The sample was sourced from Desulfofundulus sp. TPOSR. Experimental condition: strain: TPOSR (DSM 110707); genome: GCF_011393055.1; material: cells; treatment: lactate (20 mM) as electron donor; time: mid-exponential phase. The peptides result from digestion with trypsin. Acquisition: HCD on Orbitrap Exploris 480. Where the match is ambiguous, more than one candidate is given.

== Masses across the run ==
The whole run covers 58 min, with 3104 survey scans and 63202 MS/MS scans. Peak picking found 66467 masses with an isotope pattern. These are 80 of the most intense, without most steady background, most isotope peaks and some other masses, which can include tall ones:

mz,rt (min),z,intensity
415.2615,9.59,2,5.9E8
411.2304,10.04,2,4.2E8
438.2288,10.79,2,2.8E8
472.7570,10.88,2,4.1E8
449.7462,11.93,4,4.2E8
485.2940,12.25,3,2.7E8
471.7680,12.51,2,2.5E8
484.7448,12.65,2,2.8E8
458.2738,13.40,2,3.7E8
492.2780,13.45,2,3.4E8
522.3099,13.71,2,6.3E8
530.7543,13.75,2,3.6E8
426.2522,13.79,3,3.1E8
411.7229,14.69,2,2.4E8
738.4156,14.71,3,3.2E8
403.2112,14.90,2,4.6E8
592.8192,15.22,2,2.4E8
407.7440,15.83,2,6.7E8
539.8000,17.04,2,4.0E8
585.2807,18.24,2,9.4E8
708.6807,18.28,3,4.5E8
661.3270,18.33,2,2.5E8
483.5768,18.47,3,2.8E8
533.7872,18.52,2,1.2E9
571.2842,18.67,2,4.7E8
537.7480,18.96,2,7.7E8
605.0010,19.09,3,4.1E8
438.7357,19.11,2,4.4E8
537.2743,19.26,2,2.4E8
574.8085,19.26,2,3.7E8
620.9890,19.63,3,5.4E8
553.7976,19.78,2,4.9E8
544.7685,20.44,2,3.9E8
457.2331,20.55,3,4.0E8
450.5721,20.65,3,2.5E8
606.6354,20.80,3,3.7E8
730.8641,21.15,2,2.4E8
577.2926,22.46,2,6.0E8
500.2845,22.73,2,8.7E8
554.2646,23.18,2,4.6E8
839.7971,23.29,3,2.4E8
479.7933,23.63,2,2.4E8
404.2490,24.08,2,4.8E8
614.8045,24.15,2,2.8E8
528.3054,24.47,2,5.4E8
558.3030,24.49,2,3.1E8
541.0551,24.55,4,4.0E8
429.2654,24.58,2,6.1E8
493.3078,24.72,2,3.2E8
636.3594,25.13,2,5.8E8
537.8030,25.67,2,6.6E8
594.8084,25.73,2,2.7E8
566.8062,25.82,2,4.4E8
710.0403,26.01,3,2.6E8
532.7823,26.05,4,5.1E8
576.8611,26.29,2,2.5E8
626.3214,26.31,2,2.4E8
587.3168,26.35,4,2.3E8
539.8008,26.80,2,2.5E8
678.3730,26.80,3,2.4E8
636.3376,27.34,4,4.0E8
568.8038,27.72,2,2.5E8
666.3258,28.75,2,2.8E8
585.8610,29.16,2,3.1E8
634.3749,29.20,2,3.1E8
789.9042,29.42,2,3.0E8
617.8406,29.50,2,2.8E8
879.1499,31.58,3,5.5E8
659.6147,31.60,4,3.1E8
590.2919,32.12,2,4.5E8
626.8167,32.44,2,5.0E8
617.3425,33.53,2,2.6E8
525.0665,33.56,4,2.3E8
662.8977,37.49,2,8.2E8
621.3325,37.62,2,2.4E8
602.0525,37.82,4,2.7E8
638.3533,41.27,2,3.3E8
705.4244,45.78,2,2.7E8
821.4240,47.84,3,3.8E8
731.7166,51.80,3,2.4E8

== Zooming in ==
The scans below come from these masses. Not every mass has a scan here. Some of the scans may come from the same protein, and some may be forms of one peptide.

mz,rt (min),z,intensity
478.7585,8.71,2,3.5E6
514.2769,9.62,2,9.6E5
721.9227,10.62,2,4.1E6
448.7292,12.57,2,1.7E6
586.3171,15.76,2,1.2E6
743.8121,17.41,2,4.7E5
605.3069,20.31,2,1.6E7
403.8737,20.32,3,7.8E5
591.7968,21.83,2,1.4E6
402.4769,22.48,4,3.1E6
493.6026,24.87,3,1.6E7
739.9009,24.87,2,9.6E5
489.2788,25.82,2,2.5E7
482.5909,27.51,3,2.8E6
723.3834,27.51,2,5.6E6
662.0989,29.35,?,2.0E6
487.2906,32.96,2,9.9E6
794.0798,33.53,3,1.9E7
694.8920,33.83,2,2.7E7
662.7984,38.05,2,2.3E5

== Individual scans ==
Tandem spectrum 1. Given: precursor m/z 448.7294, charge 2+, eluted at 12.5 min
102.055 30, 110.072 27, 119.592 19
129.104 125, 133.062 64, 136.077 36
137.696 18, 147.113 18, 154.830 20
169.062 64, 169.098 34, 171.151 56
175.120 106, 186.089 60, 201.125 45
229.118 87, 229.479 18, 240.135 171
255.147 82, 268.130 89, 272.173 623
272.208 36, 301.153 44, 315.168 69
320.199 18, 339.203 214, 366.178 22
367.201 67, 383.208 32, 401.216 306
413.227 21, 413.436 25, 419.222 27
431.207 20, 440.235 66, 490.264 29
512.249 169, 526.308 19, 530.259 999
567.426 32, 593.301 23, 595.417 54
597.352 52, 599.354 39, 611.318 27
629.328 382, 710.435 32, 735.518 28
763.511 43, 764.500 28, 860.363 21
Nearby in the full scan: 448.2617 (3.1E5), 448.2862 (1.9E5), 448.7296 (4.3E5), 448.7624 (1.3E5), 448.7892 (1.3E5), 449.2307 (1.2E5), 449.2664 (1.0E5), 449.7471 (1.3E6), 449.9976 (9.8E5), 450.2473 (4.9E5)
Peak identities: y1 +R 175.120, y2 +P 272.173, y3 +E 401.216, y4 +E 530.259, y5 +V 629.328, y5(2+) 315.168, b2 +[-18.0106]-EG 169.062, b3 +V 268.130, b4 +V 367.201, y2-NH3 255.147, y3-H2O 383.208, y4-H2O 512.249, y5-H2O 611.318, a3 240.135, a4 339.203, internal-VE-CO 201.125, internal-VE 229.118, imm. E 102.055
Best hit: [-18.0106]-EGVVEEPR 75%
Protein: Fe-S oxidoreductase (SAMN02745219_02671, A0A1M6JQL7, Desulfofundulus thermosubterraneus), if the peptide is right

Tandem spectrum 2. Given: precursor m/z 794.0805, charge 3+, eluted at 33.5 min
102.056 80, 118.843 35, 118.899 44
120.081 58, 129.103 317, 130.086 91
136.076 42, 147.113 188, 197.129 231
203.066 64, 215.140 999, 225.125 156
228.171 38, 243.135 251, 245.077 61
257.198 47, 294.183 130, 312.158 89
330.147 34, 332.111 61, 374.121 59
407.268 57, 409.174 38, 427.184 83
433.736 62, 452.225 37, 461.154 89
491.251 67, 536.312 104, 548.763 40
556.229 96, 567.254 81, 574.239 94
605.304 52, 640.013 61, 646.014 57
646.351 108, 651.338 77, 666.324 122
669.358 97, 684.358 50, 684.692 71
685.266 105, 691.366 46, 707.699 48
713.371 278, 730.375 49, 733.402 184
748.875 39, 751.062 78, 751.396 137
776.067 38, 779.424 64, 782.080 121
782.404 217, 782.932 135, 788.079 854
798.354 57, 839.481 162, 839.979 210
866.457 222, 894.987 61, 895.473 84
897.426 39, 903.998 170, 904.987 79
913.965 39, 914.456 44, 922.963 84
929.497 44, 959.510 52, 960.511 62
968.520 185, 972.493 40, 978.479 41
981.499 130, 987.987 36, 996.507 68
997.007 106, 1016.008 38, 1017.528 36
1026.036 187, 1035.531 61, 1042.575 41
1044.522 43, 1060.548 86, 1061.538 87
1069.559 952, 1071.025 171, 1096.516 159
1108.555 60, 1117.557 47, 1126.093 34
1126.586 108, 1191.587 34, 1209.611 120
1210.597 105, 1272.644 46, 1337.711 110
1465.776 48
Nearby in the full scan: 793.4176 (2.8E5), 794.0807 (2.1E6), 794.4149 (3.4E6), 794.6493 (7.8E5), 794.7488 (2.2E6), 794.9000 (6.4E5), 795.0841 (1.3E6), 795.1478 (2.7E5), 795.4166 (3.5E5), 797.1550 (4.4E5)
Peak identities: y1 +K 147.113, y2 +F 294.183, y3 +L 407.268, y4 +E 536.312, y5 +D 651.338, y6 +K 779.424, y7 +S 866.457, y7(2+) 433.736, y8 +D 981.499, y8(2+) 491.251, y9 +D 1096.516, y9(2+) 548.763, y10 +L 1209.611, y10(2+) 605.304, y11 +K 1337.711, y11(2+) 669.358, y12 +K 1465.776, y12(2+) 733.402, y13(2+) +V 782.932, y14(2+) +L 839.481, y15(2+) +E 903.998, y16(2+) +E 968.520, y17(2+) +D 1026.036, y17(3+) 684.358, y18(2+) +S 1069.559, y18(3+) 713.371, y19(2+) +L 1126.093, y19(3+) 751.062, b2 +EL 243.135, b5 +SDE 574.239, b16(2+) 922.963, b19(2+) +ELF 1117.557, y1-H2O 129.103, y1-NH3 130.086, y10-H2O 1191.587, y15-H2O(2+) 894.987, y16-H2O(2+) 959.510, y17-NH3(2+) 1017.528, y18-H2O(2+) 1060.548, b2-H2O 225.125, b3-H2O 312.158, b4-H2O 427.184, b5-H2O 556.229, b6-H2O 685.266, b7-H2O 798.354, b8-H2O 897.426, b12-H2O(2+) 691.366, b13-H2O(2+) 748.875, b16-H2O(2+) 913.965, b16-NH3(2+) 914.456, b17-H2O(2+) 978.479, b19-H2O(2+) 1108.555, a1 102.056, a2 215.140, precursor-H2O(3+) 788.079, internal-SD 203.066, internal-VK 228.171, internal-DE 245.077, internal-KK 257.198, internal-SDE 332.111, internal-DEE 374.121, internal-SDEE 461.154, imm. F 120.081, y17(3+) M+1 684.692, y19(3+) M+1 751.396, y14(2+) M+1 839.979
Best hit: ELSDEELVKKLDDSKDELFK 99%
Protein: Large ribosomal subunit protein uL29 (rpmC, A0A1M6G8I7, Desulfofundulus thermosubterraneus)

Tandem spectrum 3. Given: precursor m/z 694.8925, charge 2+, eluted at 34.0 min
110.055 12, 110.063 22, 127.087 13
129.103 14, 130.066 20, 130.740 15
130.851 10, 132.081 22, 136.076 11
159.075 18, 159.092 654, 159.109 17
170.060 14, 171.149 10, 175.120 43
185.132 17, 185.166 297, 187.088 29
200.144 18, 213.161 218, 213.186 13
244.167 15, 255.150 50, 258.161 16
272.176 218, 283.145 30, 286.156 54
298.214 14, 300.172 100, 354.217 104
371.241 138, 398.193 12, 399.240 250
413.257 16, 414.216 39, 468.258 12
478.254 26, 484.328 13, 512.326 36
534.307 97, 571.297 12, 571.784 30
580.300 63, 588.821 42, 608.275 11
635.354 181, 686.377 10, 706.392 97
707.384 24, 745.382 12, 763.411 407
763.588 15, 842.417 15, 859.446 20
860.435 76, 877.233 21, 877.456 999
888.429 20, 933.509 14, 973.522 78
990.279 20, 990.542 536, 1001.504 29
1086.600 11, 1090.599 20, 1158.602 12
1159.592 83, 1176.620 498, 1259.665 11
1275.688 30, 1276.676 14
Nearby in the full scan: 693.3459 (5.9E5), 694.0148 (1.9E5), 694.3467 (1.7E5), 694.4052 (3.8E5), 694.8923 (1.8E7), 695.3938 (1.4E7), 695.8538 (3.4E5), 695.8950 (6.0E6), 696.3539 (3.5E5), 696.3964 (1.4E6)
Peak identities: y1 +R 175.120, y3 +PV 371.241, y4 +Y 534.307, y5 +T 635.354, y6 +A 706.392, y7 +G 763.411, y8 +N 877.456, y9 +L 990.542, y10 +W 1176.620, y11 +V 1275.688, b2 +IV 213.161, b3 +W 399.240, b4 +L 512.326, y3-NH3 354.217, y8-H2O 859.446, y8-NH3 860.435, y9-NH3 973.522, y10-H2O 1158.602, y10-NH3 1159.592, y10-NH3(2+) 580.300, a2 185.166, a4 484.328, precursor-NH3(2+) 686.377, internal-VW-CO 258.161, internal-WL-CO 272.176, internal-VW 286.156, internal-WL 300.172, internal-WLN 414.216, imm. Y 136.076, imm. W 159.092
Best hit: IVWLNGATYPVR 98%
Protein: Fe-S oxidoreductase (SAMN02745219_02671, A0A1M6JQL7, Desulfofundulus thermosubterraneus)

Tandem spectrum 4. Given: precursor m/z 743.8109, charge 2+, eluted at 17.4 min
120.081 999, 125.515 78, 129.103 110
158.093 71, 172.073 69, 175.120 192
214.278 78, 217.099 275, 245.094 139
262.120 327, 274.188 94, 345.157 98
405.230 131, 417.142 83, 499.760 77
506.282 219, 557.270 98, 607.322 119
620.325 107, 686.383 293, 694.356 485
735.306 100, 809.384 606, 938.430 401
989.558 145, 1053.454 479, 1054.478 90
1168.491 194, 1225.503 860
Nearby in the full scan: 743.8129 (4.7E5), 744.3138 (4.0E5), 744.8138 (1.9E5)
Peak identities: y1 +R 175.120, y2 +V 274.188, y3 +M 405.230, y4 +T 506.282, y5 +T 607.322, y6 +S 694.356, y7 +D 809.384, y8 +E 938.430, y9 +D 1053.454, y10 +D 1168.491, y11 +G 1225.503, b2 +FN 262.120, y1-NH3 158.093, b2-NH3 245.094, b4-NH3 417.142, precursor-NH3(2+) 735.306, internal-NG 172.073, imm. F 120.081
Best hit: FNGDDEDSTTMVR 99%
Protein: Fe-S oxidoreductase (SAMN02745219_02671, A0A1M6JQL7, Desulfofundulus thermosubterraneus)

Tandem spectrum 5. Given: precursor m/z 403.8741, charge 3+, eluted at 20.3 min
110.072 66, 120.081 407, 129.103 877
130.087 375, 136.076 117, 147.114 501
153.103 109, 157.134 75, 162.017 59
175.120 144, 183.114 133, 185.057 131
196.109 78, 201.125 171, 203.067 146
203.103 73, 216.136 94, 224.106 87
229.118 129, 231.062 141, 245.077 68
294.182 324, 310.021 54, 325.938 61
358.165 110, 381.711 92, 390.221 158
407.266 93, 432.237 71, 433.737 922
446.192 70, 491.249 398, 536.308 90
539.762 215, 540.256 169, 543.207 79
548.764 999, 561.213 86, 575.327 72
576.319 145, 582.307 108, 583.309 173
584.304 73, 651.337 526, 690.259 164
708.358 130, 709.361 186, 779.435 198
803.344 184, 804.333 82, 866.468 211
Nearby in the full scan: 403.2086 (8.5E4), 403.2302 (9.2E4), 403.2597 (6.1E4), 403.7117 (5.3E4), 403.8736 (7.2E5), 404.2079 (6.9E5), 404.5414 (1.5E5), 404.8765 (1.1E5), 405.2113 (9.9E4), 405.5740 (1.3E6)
Against scan 2, this peptide measures about 1170.62 Da lighter. Recurring here: scan 2's y3, y4, y5, y6, y7, y7(2+), y8(2+) and y9(2+).
Peak identities: y1 +K 147.114, y2 +F 294.182, y3 +L 407.266, y4 +E 536.308, y5 +D 651.337, y6 +K 779.435, y6(2+) 390.221, y7 +S 866.468, y7(2+) 433.737, y8(2+) +D 491.249, y9(2+) +D 548.764, b2 +LD 229.118, b7 803.344, y1-H2O 129.103, y1-NH3 130.087, y6-NH3(2+) 381.711, y9-H2O(2+) 539.762, y9-NH3(2+) 540.256, a2 201.125, internal-DS-H2O 185.057, internal-DS 203.067, internal-SK 216.136, internal-DD 231.062, internal-DE 245.077, internal-DEL 358.165, internal-DDSK 446.192, imm. F 120.081
Best hit: LDDSKDELFK 99%
Protein: Large ribosomal subunit protein uL29 (rpmC, A0A1M6G8I7, Desulfofundulus thermosubterraneus)

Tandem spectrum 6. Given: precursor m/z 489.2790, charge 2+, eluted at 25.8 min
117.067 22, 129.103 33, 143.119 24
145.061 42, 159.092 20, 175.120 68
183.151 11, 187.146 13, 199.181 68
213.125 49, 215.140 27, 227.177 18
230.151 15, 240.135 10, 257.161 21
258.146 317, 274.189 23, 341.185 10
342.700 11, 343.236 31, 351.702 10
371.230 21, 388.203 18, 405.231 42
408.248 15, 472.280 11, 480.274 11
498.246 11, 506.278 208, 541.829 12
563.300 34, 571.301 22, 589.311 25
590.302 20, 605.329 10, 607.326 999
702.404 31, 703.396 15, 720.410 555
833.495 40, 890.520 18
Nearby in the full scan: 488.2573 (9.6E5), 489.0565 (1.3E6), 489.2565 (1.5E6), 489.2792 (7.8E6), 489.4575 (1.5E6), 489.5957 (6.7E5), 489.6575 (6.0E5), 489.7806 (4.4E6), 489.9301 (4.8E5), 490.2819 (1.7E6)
Peak identities: y1 +R 175.120, y2 +V 274.189, y3 +M 405.231, y4 +T 506.278, y5 +T 607.326, y6 +I 720.410, y7 +L 833.495, y8 +G 890.520, b2 +SG 145.061, b3 +L 258.146, b4 +I 371.230, b5 +T 472.280, y2-NH3 257.161, y3-NH3 388.203, y5-H2O 589.311, y5-NH3 590.302, y6-H2O 702.404, y6-H2O(2+) 351.702, y7-H2O(2+) 408.248, b3-H2O 240.135, a2 117.067, a3 230.151, a4 343.236, precursor-H2O(2+) 480.274, internal-IT-CO 187.146, internal-LI-CO 199.181, internal-IT 215.140, internal-LI 227.177
Best hit: SGLITTMVR 99%
Protein: Molybdopterin molybdenumtransferase (SAMN02745219_01156, A0A1M6E9V3, Desulfofundulus thermosubterraneus)

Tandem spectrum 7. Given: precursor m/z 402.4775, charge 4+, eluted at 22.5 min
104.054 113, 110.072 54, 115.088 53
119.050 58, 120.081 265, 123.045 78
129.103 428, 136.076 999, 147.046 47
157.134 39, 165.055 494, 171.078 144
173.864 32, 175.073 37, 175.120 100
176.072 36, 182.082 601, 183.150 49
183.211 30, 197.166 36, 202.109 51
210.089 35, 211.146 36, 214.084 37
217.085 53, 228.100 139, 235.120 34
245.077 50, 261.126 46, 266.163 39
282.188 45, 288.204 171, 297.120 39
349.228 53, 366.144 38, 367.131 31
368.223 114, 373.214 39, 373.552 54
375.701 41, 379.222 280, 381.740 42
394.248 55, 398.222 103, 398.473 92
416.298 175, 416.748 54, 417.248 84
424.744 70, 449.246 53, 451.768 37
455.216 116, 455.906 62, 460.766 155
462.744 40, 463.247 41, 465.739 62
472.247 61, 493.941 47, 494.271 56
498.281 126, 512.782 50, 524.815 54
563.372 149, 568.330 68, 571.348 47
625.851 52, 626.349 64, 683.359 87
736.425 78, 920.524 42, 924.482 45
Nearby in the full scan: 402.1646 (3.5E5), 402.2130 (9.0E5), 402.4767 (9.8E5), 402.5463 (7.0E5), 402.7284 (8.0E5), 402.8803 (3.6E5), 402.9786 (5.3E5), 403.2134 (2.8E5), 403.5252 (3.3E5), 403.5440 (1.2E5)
Peak identities: y1 +R 175.120, y2 +L 288.204, y3 +K 416.298, y4 +F 563.372, y4(2+) 282.188, y7 +DEL 920.524, y7(2+) 460.766, y8(2+) +K 524.815, y9(2+) +S 568.330, y9(3+) 379.222, y10(2+) +D 625.851, y11(2+) +D 683.359, y11(3+) 455.906, b4 472.247, y6-H2O(2+) 394.248, b4-NH3 455.216, precursor-NH3(4+) 398.222, imm. F 120.081, precursor-NH3(4+) M+1 398.473, y10(2+) M+1 626.349
Best hit: KLDDSKDELFKLR 99%
Protein: Large ribosomal subunit protein uL29 (rpmC, A0A1M6G8I7, Desulfofundulus thermosubterraneus)

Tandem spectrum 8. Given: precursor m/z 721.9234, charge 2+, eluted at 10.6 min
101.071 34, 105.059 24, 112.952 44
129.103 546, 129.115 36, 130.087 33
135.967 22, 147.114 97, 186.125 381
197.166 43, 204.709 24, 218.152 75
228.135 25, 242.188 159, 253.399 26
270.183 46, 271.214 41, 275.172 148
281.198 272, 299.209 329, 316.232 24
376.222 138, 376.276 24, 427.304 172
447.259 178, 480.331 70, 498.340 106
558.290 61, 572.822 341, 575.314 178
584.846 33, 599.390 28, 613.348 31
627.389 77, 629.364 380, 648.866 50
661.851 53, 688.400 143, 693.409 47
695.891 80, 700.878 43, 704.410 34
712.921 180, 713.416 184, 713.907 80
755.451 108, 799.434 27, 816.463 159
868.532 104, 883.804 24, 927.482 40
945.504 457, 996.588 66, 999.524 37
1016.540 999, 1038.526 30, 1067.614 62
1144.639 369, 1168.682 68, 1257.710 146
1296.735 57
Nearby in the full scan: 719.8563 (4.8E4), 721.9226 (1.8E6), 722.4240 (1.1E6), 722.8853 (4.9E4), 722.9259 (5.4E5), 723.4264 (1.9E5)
Peak identities: y1 +K 147.114, y2 +A 218.152, y3 +G 275.172, y4 +T 376.222, y5 +A 447.259, y6 +Q 575.314, y7 +I 688.400, y8 +Q 816.463, y9 +E 945.504, y10 +A 1016.540, y11 +K 1144.639, y11(2+) 572.822, y12 +L 1257.710, y12(2+) 629.364, y13(2+) +K 693.409, b2 +GK 186.125, b3 +L 299.209, b4 +K 427.304, b5 +A 498.340, b6 +E 627.389, b7 +Q 755.451, b8 +I 868.532, b9 +Q 996.588, b10 +A 1067.614, b11 +T 1168.682, b11(2+) 584.846, b12(2+) +G 613.348, b13 +A 1296.735, b13(2+) 648.866, y1-H2O 129.103, y1-NH3 130.087, y6-NH3 558.290, y8-NH3 799.434, y9-H2O 927.482, y10-NH3 999.524, b3-H2O 281.198, b5-H2O 480.331, a3 271.214, a6 599.390, precursor-H2O(2+) 712.921, precursor-NH3(2+) 713.416, internal-KL 242.188, imm. Q 101.071
Best hit: GKLKAEQIQATGAK 99%
Protein: Fe-S oxidoreductase (SAMN02745219_02671, A0A1M6JQL7, Desulfofundulus thermosubterraneus)

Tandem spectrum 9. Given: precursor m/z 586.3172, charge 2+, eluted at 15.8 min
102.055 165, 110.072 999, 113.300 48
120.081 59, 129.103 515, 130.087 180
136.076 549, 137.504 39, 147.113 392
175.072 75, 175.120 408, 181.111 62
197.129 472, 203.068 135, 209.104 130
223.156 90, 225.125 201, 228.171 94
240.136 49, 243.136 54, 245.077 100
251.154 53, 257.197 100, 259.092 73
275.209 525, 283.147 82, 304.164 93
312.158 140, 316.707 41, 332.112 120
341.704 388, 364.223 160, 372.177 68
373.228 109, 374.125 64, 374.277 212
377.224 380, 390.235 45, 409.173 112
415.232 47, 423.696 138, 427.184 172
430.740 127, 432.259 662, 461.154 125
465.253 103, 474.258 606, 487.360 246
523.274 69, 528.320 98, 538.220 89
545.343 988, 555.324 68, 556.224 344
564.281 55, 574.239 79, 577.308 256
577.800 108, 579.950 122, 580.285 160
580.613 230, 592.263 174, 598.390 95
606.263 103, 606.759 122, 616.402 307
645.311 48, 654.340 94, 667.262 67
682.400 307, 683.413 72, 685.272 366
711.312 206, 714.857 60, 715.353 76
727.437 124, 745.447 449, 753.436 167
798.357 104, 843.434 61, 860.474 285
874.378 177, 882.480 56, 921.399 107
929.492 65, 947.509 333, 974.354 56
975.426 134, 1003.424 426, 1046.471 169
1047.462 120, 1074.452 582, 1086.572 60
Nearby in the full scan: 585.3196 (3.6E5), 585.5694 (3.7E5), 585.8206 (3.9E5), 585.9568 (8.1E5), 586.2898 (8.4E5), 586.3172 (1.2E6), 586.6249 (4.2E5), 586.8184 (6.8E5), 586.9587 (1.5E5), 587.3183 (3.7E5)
Peak identities: y1 +K 147.113, y2 +K 275.209, y3 +V 374.277, y4 +L 487.360, y5 +E 616.402, y6 +E 745.447, y6(2+) 373.228, y7 +D 860.474, y7(2+) 430.740, y8 +S 947.509, y8(2+) 474.258, b2 +[-18.0106]-EL 225.125, b3 +S 312.158, b4 +D 427.184, b5 +E 556.224, b6 +E 685.272, b7 +L 798.357, y1-H2O 129.103, y1-NH3 130.087, y2-H2O 257.197, y5-H2O 598.390, y6-H2O 727.437, y6-H2O(2+) 364.223, y8-H2O 929.492, y8-H2O(2+) 465.253, b4-H2O 409.173, b5-H2O 538.220, b6-H2O 667.262, a2 197.129, precursor-H2O(2+) 577.308, precursor-NH3(2+) 577.800, internal-SDE 332.112, internal-EEL 372.177, internal-SDEE 461.154, imm. E 102.055
Best hit: [-18.0106]-ELSDEELVKK 75%
Protein: Large ribosomal subunit protein uL29 (rpmC, A0A1M6G8I7, Desulfofundulus thermosubterraneus), if the peptide is right

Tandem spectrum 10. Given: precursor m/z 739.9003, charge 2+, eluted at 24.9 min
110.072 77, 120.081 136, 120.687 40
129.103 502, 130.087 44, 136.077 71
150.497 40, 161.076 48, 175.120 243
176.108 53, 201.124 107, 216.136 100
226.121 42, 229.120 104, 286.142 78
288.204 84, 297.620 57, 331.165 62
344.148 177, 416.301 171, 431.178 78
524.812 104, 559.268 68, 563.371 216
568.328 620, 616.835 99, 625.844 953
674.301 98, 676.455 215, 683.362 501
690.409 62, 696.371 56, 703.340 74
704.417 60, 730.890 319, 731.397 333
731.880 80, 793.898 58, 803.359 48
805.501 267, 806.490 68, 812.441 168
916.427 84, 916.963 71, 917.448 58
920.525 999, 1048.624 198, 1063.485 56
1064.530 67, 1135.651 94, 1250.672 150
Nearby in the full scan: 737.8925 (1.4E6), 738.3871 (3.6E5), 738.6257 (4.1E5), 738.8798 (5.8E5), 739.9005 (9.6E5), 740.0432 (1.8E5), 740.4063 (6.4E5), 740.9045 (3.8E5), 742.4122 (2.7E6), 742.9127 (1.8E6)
Relative to scan 7, the neutral mass is about 128.09 Da lighter. Recurring here: that scan's y2, y3, y4, y7, y8(2+), y9(2+), y10(2+) and y11(2+). Shifted by that mass: scan 7's b4 to 344.148 (b3 here).
Peak identities: y1 +R 175.120, y2 +L 288.204, y3 +K 416.301, y4 +F 563.371, y5 +L 676.455, y6 +E 805.501, y7 +D 920.525, y8 +K 1048.624, y8(2+) 524.812, y9 +S 1135.651, y9(2+) 568.328, y10 +D 1250.672, y10(2+) 625.844, y11(2+) +D 683.362, b2 +LD 229.120, b3 +D 344.148, b4 +S 431.178, b5 +K 559.268, b6 +D 674.301, b8 +EL 916.427, b9 +F 1063.485, y10-H2O(2+) 616.835, a2 201.124, precursor-H2O(2+) 730.890, precursor-NH3(2+) 731.397, internal-SK 216.136, internal-DSK 331.165, imm. F 120.081
Best hit: LDDSKDELFKLR 99%
Protein: Large ribosomal subunit protein uL29 (rpmC, A0A1M6G8I7, Desulfofundulus thermosubterraneus)

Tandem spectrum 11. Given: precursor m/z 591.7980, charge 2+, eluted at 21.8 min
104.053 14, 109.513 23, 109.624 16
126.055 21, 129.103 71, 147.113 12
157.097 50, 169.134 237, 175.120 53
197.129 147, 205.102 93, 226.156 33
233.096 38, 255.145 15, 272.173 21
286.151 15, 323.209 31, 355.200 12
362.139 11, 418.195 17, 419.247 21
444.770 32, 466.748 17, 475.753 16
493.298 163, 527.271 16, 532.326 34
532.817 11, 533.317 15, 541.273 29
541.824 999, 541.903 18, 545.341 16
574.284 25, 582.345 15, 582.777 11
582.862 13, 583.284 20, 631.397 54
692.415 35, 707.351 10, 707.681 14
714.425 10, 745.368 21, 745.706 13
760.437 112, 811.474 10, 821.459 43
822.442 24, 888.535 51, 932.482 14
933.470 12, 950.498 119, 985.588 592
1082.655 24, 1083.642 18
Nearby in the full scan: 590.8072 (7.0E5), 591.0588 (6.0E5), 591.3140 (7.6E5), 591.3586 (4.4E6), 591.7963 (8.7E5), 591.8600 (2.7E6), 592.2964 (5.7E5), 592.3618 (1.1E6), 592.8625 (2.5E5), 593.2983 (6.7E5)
Peak identities: y1 +K 147.113, y4 +ERL 545.341, y5 +F 692.415, y6 +E 821.459, y7 +E 950.498, y7(2+) 475.753, y8(2+) +M 541.273, b2 +TM 233.096, b3 +E 362.139, y1-H2O 129.103, y7-H2O 932.482, y7-NH3 933.470, y7-H2O(2+) 466.748, a2 205.102, precursor-NH3(2+) 583.284, imm. M 104.053
Best hit: TMEEFERLK 90%
Protein: Fe-S oxidoreductase (SAMN02745219_02671, A0A1M6JQL7, Desulfofundulus thermosubterraneus)
Probably mixed in: VPPKEVLFPR (2+), giving y1 175.120, b2 197.129, y2 272.173, y4 532.326, y5 631.397, y6 760.437, y7 888.535, y8 985.588

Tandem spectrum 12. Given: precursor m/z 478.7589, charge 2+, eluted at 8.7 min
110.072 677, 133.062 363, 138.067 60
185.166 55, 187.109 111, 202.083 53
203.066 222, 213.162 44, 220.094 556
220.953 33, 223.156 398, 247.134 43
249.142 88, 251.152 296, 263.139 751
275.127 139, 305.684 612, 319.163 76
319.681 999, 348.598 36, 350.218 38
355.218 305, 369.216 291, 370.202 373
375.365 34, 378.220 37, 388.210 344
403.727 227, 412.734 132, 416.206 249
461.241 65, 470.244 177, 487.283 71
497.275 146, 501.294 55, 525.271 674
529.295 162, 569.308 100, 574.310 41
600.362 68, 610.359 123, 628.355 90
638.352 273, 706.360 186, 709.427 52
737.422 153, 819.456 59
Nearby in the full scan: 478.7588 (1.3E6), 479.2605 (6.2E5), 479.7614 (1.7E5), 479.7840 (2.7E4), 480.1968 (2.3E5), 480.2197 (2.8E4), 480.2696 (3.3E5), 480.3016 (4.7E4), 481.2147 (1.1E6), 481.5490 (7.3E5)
Peak identities: y1 +N 133.062, y2 +S 220.094, y3 +V 319.163, y5 +HL 569.308, y6 +H 706.360, y7 +I 819.456, b2 +HI 251.152, b3 +H 388.210, b4 +H 525.271, b4(2+) 263.139, b5 +L 638.352, b5(2+) 319.681, b6 +V 737.422, b6(2+) 369.216, b7(2+) +S 412.734, y2-H2O 202.083, y2-NH3 203.066, b3-H2O 370.202, b7-H2O(2+) 403.727, a2 223.156, a4 497.275, a5 610.359, a6 709.427, precursor-NH3(2+) 470.244, internal-LV-CO 185.166, internal-VS 187.109, internal-LV 213.162, internal-HH-CO 247.134, internal-HH 275.127, internal-HLV 350.218, internal-HHLV 487.283, internal-IHHL 501.294, imm. H 110.072
Best hit: HIHHLVSN 99%
Protein: Fe-S oxidoreductase (SAMN02745219_02671, A0A1M6JQL7, Desulfofundulus thermosubterraneus)

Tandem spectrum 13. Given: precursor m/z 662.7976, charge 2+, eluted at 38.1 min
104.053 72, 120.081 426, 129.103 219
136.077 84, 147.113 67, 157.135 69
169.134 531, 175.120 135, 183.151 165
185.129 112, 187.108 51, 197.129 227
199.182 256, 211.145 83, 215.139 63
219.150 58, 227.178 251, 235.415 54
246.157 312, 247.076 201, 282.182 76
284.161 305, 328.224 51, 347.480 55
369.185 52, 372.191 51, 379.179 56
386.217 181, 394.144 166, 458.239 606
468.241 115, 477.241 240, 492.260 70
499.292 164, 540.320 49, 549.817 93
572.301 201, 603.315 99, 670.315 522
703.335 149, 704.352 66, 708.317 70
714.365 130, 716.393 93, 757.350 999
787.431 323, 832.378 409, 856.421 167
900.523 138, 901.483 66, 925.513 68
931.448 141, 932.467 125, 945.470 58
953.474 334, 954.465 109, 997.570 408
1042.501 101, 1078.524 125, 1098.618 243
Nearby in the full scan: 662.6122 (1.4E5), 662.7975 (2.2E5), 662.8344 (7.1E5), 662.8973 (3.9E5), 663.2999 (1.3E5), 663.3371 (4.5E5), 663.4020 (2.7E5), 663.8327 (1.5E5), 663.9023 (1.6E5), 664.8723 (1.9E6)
Peak identities: y1 +R 175.120, y3 +PN 386.217, y4 +W 572.301, y5 +M 703.335, y6 +E 832.378, y7 +V 931.448, y8 +F 1078.524, b2 +MD 247.076, b3 +F 394.144, y3-NH3 369.185, imm. M 104.053, imm. F 120.081
Best hit: MDFVEMWPNR 99%
Protein: Fe-S oxidoreductase (SAMN02745219_02671, A0A1M6JQL7, Desulfofundulus thermosubterraneus)

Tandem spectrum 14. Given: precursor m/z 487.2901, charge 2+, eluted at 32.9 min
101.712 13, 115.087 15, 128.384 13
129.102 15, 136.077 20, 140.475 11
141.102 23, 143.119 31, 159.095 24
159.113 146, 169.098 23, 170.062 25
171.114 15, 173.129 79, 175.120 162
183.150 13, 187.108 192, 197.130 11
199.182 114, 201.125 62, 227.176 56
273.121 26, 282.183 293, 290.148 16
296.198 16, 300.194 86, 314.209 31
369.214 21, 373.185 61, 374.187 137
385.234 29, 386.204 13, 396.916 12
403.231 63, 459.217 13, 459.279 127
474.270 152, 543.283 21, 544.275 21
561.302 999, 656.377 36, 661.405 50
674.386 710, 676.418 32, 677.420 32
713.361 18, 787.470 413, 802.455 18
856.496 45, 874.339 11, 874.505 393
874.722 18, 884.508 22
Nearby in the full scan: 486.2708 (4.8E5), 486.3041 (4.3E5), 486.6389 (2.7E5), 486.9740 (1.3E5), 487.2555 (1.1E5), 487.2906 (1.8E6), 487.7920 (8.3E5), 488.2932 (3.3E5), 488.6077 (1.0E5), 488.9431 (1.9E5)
Peak identities: y1 +R 175.120, y2 +D 290.148, y3 +L 403.231, y4 +A 474.270, y5 +S 561.302, y6 +L 674.386, y7 +L 787.470, y8 +S 874.505, b2 +VS 187.108, b3 +L 300.194, y2-NH3 273.121, y3-NH3 386.204, y5-NH3 544.275, y6-H2O 656.377, y7-H2O(2+) 385.234, y8-H2O 856.496, b2-H2O 169.098, b3-H2O 282.183, a2 159.113, internal-SL-CO 173.129, internal-LL-CO 199.182, internal-SL 201.125, internal-LL 227.176, internal-SLL-H2O 296.198, internal-SLL 314.209
Best hit: VSLLSALDR 99%
Protein: Molybdopterin molybdenumtransferase (SAMN02745219_01156, A0A1M6E9V3, Desulfofundulus thermosubterraneus) (or a close relative)

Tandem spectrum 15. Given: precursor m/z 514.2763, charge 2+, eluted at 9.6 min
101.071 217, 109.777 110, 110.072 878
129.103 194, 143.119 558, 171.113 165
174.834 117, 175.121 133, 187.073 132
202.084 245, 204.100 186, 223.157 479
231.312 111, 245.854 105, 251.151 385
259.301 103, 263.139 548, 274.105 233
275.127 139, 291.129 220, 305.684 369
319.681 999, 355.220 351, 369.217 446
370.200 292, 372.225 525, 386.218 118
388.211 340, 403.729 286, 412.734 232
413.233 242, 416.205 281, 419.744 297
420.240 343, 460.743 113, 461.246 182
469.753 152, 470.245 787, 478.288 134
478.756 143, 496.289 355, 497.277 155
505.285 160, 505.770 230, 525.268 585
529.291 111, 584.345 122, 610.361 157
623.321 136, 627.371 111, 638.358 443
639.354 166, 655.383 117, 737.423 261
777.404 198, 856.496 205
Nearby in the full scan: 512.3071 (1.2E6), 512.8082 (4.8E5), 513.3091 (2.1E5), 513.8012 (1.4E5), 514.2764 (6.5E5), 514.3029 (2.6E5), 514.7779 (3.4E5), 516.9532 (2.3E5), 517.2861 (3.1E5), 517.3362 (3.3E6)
Against scan 12, this peptide measures about 71.03 Da heavier. Shared peaks include that scan's b3, b4, b4(2+), b5, b5(2+), b6, b6(2+) and b7(2+). Moved by the same mass: scan 12's y1 to 204.100 (y2 here), y2 to 291.129 (y3 here), y6 to 777.404 (y7 here).
Peak identities: y2 +NA 204.100, y3 +S 291.129, y7 777.404, b2 +HI 251.151, b3 +H 388.211, b4 +H 525.268, b4(2+) 263.139, b5 +L 638.358, b5(2+) 319.681, b6 +V 737.423, b6(2+) 369.217, b7(2+) +S 412.734, b8(2+) +N 469.753, y2-NH3 187.073, y3-NH3 274.105, y6-NH3 623.321, b3-H2O 370.200, b7-H2O(2+) 403.729, b8-H2O(2+) 460.743, b8-NH3(2+) 461.246, a2 223.157, a4 497.277, a5 610.361, precursor-NH3(2+) 505.770, internal-SN 202.084, internal-HH 275.127, imm. H 110.072, b7(2+) M+1 413.233
Best hit: HIHHLVSNA 99%
Protein: Fe-S oxidoreductase (SAMN02745219_02671, A0A1M6JQL7, Desulfofundulus thermosubterraneus)

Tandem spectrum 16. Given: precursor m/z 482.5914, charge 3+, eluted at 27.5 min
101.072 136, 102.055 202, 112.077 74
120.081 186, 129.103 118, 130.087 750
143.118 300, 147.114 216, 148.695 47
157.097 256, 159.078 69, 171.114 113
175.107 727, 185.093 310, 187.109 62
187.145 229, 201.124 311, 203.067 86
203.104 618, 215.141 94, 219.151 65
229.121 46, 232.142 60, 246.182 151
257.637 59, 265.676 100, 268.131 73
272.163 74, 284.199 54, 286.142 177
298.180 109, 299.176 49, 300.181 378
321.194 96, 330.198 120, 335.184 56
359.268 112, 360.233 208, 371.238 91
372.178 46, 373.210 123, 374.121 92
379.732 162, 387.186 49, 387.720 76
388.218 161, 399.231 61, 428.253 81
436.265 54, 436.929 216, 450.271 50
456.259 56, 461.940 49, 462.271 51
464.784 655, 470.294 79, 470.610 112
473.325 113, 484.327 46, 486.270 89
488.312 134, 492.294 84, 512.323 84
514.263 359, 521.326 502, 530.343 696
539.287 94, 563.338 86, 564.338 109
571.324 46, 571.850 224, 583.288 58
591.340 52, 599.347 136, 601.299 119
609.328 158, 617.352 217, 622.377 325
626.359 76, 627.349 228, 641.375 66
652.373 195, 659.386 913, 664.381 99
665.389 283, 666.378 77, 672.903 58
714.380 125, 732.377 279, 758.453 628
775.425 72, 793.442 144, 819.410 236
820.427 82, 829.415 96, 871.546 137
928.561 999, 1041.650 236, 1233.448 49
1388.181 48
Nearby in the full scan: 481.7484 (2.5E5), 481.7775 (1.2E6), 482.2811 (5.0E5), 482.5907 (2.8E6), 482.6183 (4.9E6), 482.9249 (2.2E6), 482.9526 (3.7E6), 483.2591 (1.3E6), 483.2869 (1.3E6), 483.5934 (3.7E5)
Peak identities: y1 +K 147.114, y2 +V 246.182, y3 +L 359.268, y4 +E 488.312, y5 +E 617.352, y6 +D 732.377, y7 +S 819.410, y10(2+) +REL 609.328, b2 +DL 229.121, b4 +RE 514.263, b4(2+) 257.637, b5 +L 627.349, b6 +S 714.380, b7 +D 829.415, y1-H2O 129.103, y1-NH3 130.087, y4-H2O 470.294, y5-H2O 599.347, y5-H2O(2+) 300.181, a2 201.124, a4 486.270, internal-EEL 372.178, internal-DEE 374.121, internal-LREL 512.323, imm. E 102.055
Best hit: DLRELSDEELVK 99%
Protein: Large ribosomal subunit protein uL29 (rpmC, A0A1M6G8I7, Desulfofundulus thermosubterraneus)
Probably mixed in: TTTTIGLVEGLGKR (3+), giving b2 203.104, y4 473.325, y5 530.343, y6 659.386, y7 758.453, y8 871.546, y9 928.561, y10 1041.650

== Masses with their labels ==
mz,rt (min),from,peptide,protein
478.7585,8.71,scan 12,HIHHLVSN,Fe-S oxidoreductase (A0A1M6JQL7)
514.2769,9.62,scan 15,HIHHLVSNA,Fe-S oxidoreductase (A0A1M6JQL7)
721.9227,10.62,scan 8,GKLKAEQIQATGAK,Fe-S oxidoreductase (A0A1M6JQL7)
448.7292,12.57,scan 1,[-18.0106]-EGVVEEPR (uncertain),"Fe-S oxidoreductase (A0A1M6JQL7), if the peptide is right"
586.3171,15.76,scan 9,[-18.0106]-ELSDEELVKK (uncertain),"rpmC, if the peptide is right"
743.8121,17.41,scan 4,FNGDDEDSTTMVR,Fe-S oxidoreductase (A0A1M6JQL7)
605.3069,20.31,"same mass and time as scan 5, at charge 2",LDDSKDELFK,rpmC
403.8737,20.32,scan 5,LDDSKDELFK,rpmC
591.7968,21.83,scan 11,TMEEFERLK,Fe-S oxidoreductase (A0A1M6JQL7)
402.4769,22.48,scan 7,KLDDSKDELFKLR,rpmC
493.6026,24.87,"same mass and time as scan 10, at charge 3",LDDSKDELFKLR,rpmC
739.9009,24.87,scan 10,LDDSKDELFKLR,rpmC
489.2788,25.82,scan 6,SGLITTMVR,Molybdopterin molybdenumtransferase (A0A1M6E9V3)
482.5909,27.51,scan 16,DLRELSDEELVK,rpmC
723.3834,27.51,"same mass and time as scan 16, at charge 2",DLRELSDEELVK,rpmC
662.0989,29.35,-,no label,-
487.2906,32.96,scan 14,VSLLSALDR,Molybdopterin molybdenumtransferase (A0A1M6E9V3) (or a close relative)
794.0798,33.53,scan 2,ELSDEELVKKLDDSKDELFK,rpmC
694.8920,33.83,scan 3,IVWLNGATYPVR,Fe-S oxidoreductase (A0A1M6JQL7)
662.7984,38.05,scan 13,MDFVEMWPNR,Fe-S oxidoreductase (A0A1M6JQL7)

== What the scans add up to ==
- Scans 2, 5, 7, 10 and 16: 5 peptides of Large ribosomal subunit protein uL29 (rpmC, A0A1M6G8I7, Desulfofundulus thermosubterraneus). These scans cover residues 5-29 of its 67 residues. Scan 9 may belong here too.
- Scans 3, 4, 8, 11, 12, 13 and 15: 7 peptides of Fe-S oxidoreductase (SAMN02745219_02671, A0A1M6JQL7, Desulfofundulus thermosubterraneus). These scans cover residues 212-224, 226-234, 255-266, 319-328, 355-368 and 396-404 of its 417 residues. Scan 1 may belong here too.
- Scans 6 and 14: 2 peptides of Molybdopterin molybdenumtransferase (SAMN02745219_01156, A0A1M6E9V3, Desulfofundulus thermosubterraneus). These scans cover residues 30-38 and 377-385 of its 410 residues. 1 of the peptides could also come from a close relative.